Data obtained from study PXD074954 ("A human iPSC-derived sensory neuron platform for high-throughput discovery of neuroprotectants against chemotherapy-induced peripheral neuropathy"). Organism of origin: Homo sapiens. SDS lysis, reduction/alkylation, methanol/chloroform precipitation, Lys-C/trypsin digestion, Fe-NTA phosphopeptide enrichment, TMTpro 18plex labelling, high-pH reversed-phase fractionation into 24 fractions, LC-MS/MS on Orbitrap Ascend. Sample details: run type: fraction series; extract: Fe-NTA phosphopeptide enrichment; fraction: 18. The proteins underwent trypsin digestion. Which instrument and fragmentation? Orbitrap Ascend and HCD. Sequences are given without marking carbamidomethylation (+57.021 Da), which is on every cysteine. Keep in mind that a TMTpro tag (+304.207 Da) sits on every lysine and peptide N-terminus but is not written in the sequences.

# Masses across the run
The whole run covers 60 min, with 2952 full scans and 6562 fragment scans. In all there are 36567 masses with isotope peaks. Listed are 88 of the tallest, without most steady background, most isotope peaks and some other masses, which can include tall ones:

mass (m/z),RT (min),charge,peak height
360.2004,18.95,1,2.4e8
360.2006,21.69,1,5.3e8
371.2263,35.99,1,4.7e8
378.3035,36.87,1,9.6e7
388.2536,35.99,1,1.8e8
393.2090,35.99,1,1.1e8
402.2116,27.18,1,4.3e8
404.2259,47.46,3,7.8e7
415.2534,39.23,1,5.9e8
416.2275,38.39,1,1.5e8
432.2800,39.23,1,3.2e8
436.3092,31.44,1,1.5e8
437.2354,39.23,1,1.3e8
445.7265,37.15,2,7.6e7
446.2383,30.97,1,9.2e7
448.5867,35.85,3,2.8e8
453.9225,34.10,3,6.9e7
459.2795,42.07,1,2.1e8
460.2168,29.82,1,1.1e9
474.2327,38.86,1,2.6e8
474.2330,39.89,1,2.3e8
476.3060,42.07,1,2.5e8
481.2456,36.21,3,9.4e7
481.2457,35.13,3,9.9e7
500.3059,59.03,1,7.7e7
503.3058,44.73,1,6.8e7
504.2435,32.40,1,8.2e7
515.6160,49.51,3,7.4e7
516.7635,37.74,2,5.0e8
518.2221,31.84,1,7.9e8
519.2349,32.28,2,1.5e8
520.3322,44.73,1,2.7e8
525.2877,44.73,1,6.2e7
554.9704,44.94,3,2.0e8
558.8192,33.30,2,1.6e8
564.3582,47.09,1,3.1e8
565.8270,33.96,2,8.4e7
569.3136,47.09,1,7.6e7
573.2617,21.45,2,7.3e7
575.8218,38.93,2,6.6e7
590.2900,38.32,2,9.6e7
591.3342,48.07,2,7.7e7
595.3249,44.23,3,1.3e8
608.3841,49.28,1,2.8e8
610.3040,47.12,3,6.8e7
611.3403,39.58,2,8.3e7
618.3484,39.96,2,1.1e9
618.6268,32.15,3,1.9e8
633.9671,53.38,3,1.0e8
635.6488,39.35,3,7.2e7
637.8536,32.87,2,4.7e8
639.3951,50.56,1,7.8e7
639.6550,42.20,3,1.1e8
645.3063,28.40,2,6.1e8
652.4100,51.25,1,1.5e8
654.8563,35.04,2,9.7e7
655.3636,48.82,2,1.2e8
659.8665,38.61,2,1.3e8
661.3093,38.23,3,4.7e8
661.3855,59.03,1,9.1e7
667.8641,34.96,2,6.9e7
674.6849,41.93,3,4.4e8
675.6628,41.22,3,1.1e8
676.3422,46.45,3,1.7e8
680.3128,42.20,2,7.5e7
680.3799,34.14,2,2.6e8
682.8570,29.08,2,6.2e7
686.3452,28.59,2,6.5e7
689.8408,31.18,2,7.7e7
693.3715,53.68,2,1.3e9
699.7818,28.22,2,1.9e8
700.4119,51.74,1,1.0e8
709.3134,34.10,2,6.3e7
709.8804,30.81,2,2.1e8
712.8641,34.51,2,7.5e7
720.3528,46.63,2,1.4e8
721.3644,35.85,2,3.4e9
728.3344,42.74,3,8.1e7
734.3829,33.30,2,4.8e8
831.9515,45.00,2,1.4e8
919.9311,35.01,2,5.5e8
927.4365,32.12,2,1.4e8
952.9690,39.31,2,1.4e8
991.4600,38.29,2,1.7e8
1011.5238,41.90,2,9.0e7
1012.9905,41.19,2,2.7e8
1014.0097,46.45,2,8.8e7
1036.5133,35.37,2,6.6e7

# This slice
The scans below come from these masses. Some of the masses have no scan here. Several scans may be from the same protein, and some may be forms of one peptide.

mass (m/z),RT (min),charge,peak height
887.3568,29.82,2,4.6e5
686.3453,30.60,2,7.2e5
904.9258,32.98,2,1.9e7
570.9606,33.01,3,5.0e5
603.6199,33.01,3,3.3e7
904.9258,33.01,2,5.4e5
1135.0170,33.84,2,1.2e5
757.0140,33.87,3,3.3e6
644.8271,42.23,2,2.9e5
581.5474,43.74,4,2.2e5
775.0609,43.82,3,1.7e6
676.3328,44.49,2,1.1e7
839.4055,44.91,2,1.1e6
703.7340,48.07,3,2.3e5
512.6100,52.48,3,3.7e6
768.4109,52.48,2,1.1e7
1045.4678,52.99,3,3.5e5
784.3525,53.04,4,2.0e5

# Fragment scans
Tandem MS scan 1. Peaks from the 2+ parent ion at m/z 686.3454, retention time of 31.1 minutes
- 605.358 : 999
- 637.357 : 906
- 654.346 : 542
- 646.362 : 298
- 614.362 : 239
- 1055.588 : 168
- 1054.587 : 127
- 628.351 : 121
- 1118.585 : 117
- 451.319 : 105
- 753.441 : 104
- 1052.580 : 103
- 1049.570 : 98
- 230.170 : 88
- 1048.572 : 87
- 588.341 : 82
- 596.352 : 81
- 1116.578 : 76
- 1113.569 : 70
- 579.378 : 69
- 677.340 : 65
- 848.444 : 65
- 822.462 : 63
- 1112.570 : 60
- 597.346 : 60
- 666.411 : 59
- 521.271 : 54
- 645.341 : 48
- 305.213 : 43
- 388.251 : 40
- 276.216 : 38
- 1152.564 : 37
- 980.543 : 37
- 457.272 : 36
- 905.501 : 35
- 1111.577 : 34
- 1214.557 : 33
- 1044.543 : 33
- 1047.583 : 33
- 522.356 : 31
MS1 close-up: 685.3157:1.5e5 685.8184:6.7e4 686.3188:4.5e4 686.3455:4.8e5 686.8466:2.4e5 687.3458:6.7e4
Best candidate: M[+15.9949]S[+79.9663]SSGAK (very strong)
Source protein: 2',3'-cyclic-nucleotide 3'-phosphodiesterase (CNP, P09543)
Matched peaks: 451.319 (y1), 522.356 (y2), 579.378 (y3), 666.411 (y4), 753.441 (y5), 822.462 (y6-H3PO4), 521.271 (b2-H3PO4), 637.357 (precursor-H3PO4^2+), 654.346 (precursor-CH4SO^2+), 677.340 (precursor-H2O^2+), 305.213 (cleaved tag)

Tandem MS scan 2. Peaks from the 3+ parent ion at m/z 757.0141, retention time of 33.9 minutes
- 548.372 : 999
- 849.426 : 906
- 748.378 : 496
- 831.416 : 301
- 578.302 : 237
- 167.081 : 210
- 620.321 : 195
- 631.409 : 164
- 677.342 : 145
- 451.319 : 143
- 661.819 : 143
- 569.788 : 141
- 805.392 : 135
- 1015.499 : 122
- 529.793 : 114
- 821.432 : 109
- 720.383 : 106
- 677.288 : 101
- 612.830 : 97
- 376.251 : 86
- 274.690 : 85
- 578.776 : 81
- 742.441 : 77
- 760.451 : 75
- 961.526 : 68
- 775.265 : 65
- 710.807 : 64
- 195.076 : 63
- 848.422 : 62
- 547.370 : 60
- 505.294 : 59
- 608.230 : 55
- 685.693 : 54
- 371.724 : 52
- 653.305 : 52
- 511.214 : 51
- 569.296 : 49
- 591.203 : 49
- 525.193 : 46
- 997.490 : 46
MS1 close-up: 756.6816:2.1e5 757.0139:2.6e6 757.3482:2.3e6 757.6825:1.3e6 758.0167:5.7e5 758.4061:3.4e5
Best candidate: AEDGATPS[+79.9663]PSNET[+79.9663]PK (very strong)
Source protein: Myristoylated alanine-rich C-kinase substrate (MARCKS, P29966)
Matched peaks: 451.319 (y1), 548.372 (y2), 274.690 (y2^2+), 578.776 (y7^2+), 710.807 (y9^2+), 376.251 (b1), 505.294 (b2), 620.321 (b3), 677.342 (b4), 748.378 (b5), 849.426 (b6), 631.409 (y3-H3PO4), 760.451 (y4-H3PO4), 961.526 (y6-H3PO4), 529.793 (y7-H3PO4^2+), 661.819 (y9-H3PO4^2+), 831.416 (b6-H2O), 1015.499 (b8-H3PO4), 720.383 (a5), 821.432 (a6)

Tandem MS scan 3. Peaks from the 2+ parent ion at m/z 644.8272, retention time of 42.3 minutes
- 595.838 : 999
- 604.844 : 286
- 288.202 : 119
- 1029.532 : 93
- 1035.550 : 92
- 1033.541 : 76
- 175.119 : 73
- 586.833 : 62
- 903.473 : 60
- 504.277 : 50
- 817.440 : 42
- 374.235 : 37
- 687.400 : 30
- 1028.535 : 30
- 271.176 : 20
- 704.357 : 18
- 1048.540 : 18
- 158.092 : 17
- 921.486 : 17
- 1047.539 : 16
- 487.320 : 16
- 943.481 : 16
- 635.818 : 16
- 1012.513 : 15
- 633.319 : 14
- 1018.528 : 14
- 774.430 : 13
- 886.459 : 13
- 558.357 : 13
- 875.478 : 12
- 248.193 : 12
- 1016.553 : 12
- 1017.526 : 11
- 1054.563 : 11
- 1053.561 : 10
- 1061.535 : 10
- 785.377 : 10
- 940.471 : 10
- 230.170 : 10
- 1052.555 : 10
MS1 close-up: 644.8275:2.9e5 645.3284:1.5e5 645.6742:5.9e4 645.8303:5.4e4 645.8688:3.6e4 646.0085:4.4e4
Best candidate: S[+79.9663]LAESELR (very strong)
Source protein: AMP deaminase 2 (AMPD2, Q01433)
Matched peaks: 175.119 (y1), 288.202 (y2), 504.277 (y4), 633.319 (y5), 704.357 (y6), 817.440 (y7), 785.377 (b4), 158.092 (y1-NH3), 271.176 (y2-NH3), 487.320 (b2-H3PO4), 558.357 (b3-H3PO4), 687.400 (b4-H3PO4), 774.430 (b5-H3PO4), 903.473 (b6-H3PO4), 1016.553 (b7-H3PO4), 595.838 (precursor-H3PO4^2+), 635.818 (precursor-H2O^2+)

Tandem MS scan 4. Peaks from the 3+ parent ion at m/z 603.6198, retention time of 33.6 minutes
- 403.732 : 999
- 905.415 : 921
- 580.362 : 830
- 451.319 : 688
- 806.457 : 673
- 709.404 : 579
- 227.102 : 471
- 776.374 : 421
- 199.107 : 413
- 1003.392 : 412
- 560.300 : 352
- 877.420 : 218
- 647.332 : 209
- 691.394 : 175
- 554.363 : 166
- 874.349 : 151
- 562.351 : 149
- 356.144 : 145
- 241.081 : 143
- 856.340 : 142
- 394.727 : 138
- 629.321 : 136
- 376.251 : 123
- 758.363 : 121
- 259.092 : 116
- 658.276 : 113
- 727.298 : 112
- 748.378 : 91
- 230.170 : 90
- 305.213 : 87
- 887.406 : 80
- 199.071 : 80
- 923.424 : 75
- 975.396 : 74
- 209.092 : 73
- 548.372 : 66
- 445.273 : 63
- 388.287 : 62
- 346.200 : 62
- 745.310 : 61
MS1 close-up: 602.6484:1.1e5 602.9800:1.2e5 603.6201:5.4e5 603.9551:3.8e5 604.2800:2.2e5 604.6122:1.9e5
Best candidate: AS[+79.9663]DSEEPEEK (very strong)
Source protein: Endoplasmic reticulum junction formation protein lunapark (LNPK, Q9C0E8)
Matched peaks: 451.319 (y1), 580.362 (y2), 709.404 (y3), 806.457 (y4), 403.732 (y4^2+), 376.251 (b1), 658.276 (b3), 745.310 (b4), 874.349 (b5), 1003.392 (b6), 562.351 (y2-H2O), 691.394 (y3-H2O), 346.200 (y3-H2O^2+), 394.727 (y4-H2O^2+), 445.273 (b2-H3PO4), 560.300 (b3-H3PO4), 647.332 (b4-H3PO4), 727.298 (b4-H2O), 776.374 (b5-H3PO4), 856.340 (b5-H2O), 905.415 (b6-H3PO4), 975.396 (a6), 199.107 (internal EP-CO), 209.092 (internal EP-H2O), 227.102 (internal EP), 241.081 (internal EE-H2O), 259.092 (internal EE), 356.144 (internal EEP), 305.213 (cleaved tag)

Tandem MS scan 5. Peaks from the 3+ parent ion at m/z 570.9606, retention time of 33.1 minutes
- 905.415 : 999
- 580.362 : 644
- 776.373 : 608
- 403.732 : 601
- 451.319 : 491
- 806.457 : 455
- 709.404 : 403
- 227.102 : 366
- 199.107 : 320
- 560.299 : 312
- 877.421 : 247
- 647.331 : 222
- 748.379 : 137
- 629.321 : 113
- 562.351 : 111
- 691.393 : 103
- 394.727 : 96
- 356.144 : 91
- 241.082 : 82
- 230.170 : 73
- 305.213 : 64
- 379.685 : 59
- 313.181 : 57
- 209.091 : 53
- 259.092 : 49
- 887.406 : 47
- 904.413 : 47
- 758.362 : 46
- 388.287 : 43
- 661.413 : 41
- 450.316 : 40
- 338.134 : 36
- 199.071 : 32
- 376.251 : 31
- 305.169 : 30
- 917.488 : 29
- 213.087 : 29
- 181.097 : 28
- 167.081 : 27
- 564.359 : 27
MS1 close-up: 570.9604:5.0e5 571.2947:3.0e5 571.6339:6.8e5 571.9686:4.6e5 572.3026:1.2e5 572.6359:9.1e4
Against scan 4, the neutral mass is about 97.98 Da lighter. Recurring here: that scan's b1, y1, y2, y3, y4 and y4^2+. Moved by the same mass: scan 4's b3 to 560.299, b4 to 647.331, b5 to 776.373, b6 to 905.415.
Best candidate: AS[-18.0106]DSEEPEEK (moderate) / ASDS[-18.0106]EEPEEK (very weak) / ASD[-18.0106]SEEPEEK (very weak)
Too few site-determining ions to place the modification firmly.
Source protein: Endoplasmic reticulum junction formation protein lunapark (LNPK, Q9C0E8)
Matched peaks under the best match: 451.319 (y1), 580.362 (y2), 709.404 (y3), 806.457 (y4), 403.732 (y4^2+), 376.251 (b1), 560.299 (b3), 647.331 (b4), 776.373 (b5), 905.415 (b6), 562.351 (y2-H2O), 691.393 (y3-H2O), 394.727 (y4-H2O^2+), 917.488 (y5-H2O), 629.321 (b4-H2O), 758.362 (b5-H2O), 887.406 (b6-H2O), 748.379 (a5), 877.421 (a6), 199.107 (internal EP-CO), 209.091 (internal EP-H2O), 227.102 (internal EP), 241.082 (internal EE-H2O), 259.092 (internal EE), 338.134 (internal EEP-H2O), 356.144 (internal EEP), 305.213 (cleaved tag)

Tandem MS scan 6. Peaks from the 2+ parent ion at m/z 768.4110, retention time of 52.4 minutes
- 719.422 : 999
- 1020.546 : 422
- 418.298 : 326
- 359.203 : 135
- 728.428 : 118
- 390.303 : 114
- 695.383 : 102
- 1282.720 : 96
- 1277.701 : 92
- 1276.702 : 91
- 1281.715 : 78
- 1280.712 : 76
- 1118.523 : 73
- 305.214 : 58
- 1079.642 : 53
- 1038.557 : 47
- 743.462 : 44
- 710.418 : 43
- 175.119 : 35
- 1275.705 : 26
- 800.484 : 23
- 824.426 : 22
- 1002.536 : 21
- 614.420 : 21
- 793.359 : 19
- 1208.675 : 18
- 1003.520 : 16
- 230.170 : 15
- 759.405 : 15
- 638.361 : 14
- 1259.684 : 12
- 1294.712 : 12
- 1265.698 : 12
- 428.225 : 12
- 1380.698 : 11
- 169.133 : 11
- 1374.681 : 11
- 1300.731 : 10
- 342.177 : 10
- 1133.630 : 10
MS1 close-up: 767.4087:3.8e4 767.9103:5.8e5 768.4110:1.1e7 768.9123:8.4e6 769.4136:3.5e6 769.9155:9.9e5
Best candidate: IPVEGPLS[+79.9663]PSR (very strong)
Source protein: B-cell CLL/lymphoma 9 protein (BCL9, O00512)
Matched peaks: 175.119 (y1), 359.203 (y3), 793.359 (y7), 1118.523 (y10), 418.298 (b1), 614.420 (b3), 743.462 (b4), 800.484 (b5), 342.177 (y3-NH3), 428.225 (y4-H3PO4), 638.361 (y6-H3PO4), 695.383 (y7-H3PO4), 824.426 (y8-H3PO4), 1020.546 (y10-H3PO4), 1079.642 (b8-H3PO4), 390.303 (a1), 719.422 (precursor-H3PO4^2+), 759.405 (precursor-H2O^2+), 305.214 (cleaved tag)

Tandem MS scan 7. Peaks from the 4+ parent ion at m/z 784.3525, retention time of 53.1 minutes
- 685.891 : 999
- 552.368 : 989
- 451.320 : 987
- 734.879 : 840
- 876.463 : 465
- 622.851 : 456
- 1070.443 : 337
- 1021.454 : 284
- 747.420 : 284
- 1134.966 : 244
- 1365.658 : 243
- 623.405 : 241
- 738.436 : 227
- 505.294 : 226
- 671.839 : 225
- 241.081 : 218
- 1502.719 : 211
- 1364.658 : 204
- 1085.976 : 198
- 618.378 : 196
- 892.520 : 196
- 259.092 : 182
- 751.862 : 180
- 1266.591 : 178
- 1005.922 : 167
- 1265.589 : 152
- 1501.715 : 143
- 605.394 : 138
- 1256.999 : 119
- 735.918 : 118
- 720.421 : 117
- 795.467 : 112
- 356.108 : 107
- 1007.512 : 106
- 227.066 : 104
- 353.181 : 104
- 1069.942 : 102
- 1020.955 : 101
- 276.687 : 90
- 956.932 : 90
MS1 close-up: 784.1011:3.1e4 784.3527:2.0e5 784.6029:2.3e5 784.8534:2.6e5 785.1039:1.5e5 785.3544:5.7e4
Best candidate: AELEEMEEVHPS[+79.9663]DEEEEDATK (very strong)
Source protein: Microtubule-associated protein 1A (MAP1A, P78559)
Matched peaks: 451.320 (y1), 552.368 (y2), 276.687 (y2^2+), 623.405 (y3), 738.436 (y4), 505.294 (b2), 618.378 (b3), 747.420 (b4), 876.463 (b5), 1007.512 (b6), 1265.589 (b8), 1364.658 (b9), 1501.715 (b10), 1069.942 (b15^2+), 605.394 (y3-H2O), 720.421 (y4-H2O), 1020.955 (b15-H3PO4^2+), 241.081 (internal EE-H2O), 259.092 (internal EE), 1266.591 (b8 M+1), 1365.658 (b9 M+1), 1502.719 (b10 M+1)

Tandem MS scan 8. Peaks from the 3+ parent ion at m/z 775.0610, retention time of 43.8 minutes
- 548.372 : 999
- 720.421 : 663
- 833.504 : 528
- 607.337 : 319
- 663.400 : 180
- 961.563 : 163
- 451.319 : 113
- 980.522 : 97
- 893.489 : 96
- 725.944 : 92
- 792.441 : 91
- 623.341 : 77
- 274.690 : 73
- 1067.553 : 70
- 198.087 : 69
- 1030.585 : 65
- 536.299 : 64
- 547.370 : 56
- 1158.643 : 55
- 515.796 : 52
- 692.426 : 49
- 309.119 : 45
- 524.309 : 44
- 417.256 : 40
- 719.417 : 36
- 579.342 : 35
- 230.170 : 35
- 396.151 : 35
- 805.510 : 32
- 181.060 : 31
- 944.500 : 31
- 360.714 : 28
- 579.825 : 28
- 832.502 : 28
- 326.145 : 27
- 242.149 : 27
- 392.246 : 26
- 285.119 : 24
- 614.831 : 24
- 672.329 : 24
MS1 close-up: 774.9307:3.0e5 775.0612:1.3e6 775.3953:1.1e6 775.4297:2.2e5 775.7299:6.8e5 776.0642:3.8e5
Best candidate: SGSALLQS[+79.9663]QSSTEDPK (very strong)
Source protein: E3 ubiquitin-protein ligase BRE1A (RNF20, Q5VTR2)
Matched peaks: 451.319 (y1), 548.372 (y2), 274.690 (y2^2+), 663.400 (y3), 792.441 (y4), 893.489 (y5), 980.522 (y6), 1067.553 (y7), 392.246 (b1), 536.299 (b3), 607.337 (b4), 720.421 (b5), 833.504 (b6), 961.563 (b7), 1030.585 (b8-H3PO4), 1158.643 (b9-H3PO4), 579.342 (a4), 692.426 (a5), 805.510 (a6), 242.149 (internal LQ)

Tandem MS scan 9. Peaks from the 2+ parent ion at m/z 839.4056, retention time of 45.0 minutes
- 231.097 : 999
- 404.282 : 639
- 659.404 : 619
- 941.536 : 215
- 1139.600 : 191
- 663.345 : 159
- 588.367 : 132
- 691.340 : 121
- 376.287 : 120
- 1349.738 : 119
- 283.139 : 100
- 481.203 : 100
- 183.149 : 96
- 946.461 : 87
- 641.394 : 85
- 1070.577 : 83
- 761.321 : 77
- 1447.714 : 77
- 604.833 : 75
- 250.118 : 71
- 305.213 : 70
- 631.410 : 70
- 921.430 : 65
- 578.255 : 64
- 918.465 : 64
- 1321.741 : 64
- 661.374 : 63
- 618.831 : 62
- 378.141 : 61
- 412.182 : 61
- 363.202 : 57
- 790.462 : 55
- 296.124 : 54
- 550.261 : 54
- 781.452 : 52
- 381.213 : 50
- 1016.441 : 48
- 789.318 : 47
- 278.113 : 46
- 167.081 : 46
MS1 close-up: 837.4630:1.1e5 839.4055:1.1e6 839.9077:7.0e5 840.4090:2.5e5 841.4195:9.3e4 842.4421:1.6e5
Best candidate: VPSAPGQES[+79.9663]PIPD (very strong)
Source protein: Microtubule-associated protein 1A (MAP1A, P78559)
Matched peaks: 231.097 (y2), 404.282 (b1), 588.367 (b3), 659.404 (b4), 941.536 (b7), 1070.577 (b8), 1447.714 (b11), 921.430 (y9-H3PO4), 641.394 (b4-H2O), 1139.600 (b9-H3PO4), 1349.738 (b11-H3PO4), 376.287 (a1), 631.410 (a4), 283.139 (internal PGQ), 378.141 (internal S[+79.9663]PI), 412.182 (internal PGQE), 305.213 (cleaved tag)

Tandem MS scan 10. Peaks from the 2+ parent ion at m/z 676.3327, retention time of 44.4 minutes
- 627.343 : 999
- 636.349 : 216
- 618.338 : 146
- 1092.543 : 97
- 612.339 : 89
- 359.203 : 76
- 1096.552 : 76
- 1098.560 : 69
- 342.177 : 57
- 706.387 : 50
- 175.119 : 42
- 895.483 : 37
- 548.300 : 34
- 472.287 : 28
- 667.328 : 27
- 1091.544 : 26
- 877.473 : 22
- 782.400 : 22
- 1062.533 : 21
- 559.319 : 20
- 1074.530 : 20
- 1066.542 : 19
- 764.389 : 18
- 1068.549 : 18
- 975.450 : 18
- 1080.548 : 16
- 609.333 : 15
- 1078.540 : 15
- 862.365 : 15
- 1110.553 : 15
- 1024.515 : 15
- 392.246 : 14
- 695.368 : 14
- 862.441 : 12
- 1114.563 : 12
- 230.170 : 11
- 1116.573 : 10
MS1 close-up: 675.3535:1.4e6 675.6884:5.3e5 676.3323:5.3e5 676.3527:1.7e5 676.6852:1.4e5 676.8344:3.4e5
Best candidate: SSS[+79.9663]FSLPSR (weak) / SS[+79.9663]SFSLPSR (weak)
Too few site-determining ions to place the modification firmly.
Source protein: Protein FAM53B (FAM53B, Q14153)
Matched peaks under the best match: 175.119 (y1), 359.203 (y3), 472.287 (y4), 559.319 (y5), 706.387 (y6), 392.246 (b1), 342.177 (y3-NH3), 862.441 (y8-H3PO4), 548.300 (b3-H3PO4), 695.368 (b4-H3PO4), 782.400 (b5-H3PO4), 862.365 (b5-H2O), 895.483 (b6-H3PO4), 975.450 (b6-H2O), 627.343 (precursor-H3PO4^2+), 667.328 (precursor-H2O^2+)

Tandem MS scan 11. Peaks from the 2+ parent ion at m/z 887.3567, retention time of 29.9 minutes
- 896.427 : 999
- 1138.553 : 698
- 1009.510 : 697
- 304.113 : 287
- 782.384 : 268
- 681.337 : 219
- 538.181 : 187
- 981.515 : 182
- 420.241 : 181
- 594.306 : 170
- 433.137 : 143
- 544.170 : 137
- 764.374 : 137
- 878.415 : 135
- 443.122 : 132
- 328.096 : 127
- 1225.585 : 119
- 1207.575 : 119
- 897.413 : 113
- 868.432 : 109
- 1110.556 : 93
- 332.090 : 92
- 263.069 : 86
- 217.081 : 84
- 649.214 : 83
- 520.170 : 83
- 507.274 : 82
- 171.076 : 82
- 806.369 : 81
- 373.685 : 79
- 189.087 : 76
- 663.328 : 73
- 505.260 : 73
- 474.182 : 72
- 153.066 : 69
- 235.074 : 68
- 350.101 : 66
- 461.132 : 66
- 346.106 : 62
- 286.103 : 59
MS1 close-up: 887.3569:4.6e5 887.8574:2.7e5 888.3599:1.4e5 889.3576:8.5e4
Best candidate: DSSSTNLESM[+15.9949]DTS[+79.9663] (weak) / DSSSTNLESM[+15.9949]DT[+79.9663]S (weak)
Too few site-determining ions to place the modification firmly.
Source protein: Cullin-associated NEDD8-dissociated protein 1 (CAND1, Q86VP6)
Matched peaks under the best match: 420.241 (b1), 507.274 (b2), 594.306 (b3), 681.337 (b4), 782.384 (b5), 896.427 (b6), 1009.510 (b7), 1138.553 (b8), 1225.585 (b9), 189.087 (y2-H3PO4), 304.113 (y3-H3PO4), 538.181 (y5-H3PO4), 663.328 (b4-H2O), 764.374 (b5-H2O), 878.415 (b6-H2O), 1207.575 (b9-H2O), 868.432 (a6), 981.515 (a7), 1110.556 (a8), 217.081 (internal ES), 235.074 (internal SM[+15.9949]), 263.069 (internal M[+15.9949]D), 332.090 (internal SM[+15.9949]D-H2O), 350.101 (internal SM[+15.9949]D)

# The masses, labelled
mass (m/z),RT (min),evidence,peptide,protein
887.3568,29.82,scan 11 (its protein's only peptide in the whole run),DSSSTNLESM[+15.9949]DTS[+79.9663] (site uncertain),CAND1 (rests on one peptide)
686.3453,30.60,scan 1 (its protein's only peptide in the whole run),M[+15.9949]S[+79.9663]SSGAK,CNP (rests on one peptide)
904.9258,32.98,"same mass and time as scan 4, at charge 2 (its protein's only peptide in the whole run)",AS[+79.9663]DSEEPEEK,LNPK (rests on one peptide)
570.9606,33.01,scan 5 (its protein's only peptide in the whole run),AS[-18.0106]DSEEPEEK (site uncertain),LNPK (rests on one peptide)
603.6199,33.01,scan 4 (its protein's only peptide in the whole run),AS[+79.9663]DSEEPEEK,LNPK (rests on one peptide)
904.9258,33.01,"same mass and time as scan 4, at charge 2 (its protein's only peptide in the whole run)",AS[+79.9663]DSEEPEEK,LNPK (rests on one peptide)
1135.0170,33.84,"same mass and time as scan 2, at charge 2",AEDGATPS[+79.9663]PSNET[+79.9663]PK,MARCKS
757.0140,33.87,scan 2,AEDGATPS[+79.9663]PSNET[+79.9663]PK,MARCKS
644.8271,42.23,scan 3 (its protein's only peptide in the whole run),S[+79.9663]LAESELR,AMPD2 (rests on one peptide)
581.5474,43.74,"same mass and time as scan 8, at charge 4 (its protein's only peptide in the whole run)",SGSALLQS[+79.9663]QSSTEDPK,RNF20 (rests on one peptide)
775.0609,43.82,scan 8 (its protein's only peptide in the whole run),SGSALLQS[+79.9663]QSSTEDPK,RNF20 (rests on one peptide)
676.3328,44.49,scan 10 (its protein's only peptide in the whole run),SSS[+79.9663]FSLPSR (site uncertain),FAM53B (rests on one peptide)
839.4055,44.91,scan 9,VPSAPGQES[+79.9663]PIPD,MAP1A
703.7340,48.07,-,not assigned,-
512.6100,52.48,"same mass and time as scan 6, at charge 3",IPVEGPLS[+79.9663]PSR,BCL9
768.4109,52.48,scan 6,IPVEGPLS[+79.9663]PSR,BCL9
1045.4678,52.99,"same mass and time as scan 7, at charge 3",AELEEMEEVHPS[+79.9663]DEEEEDATK,MAP1A
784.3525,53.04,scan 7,AELEEMEEVHPS[+79.9663]DEEEEDATK,MAP1A

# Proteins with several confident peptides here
- Scans 7 and 9: 2 peptides of Microtubule-associated protein 1A (MAP1A, P78559). These scans cover residues 656-676 and 1810-1822 of its 2803 residues.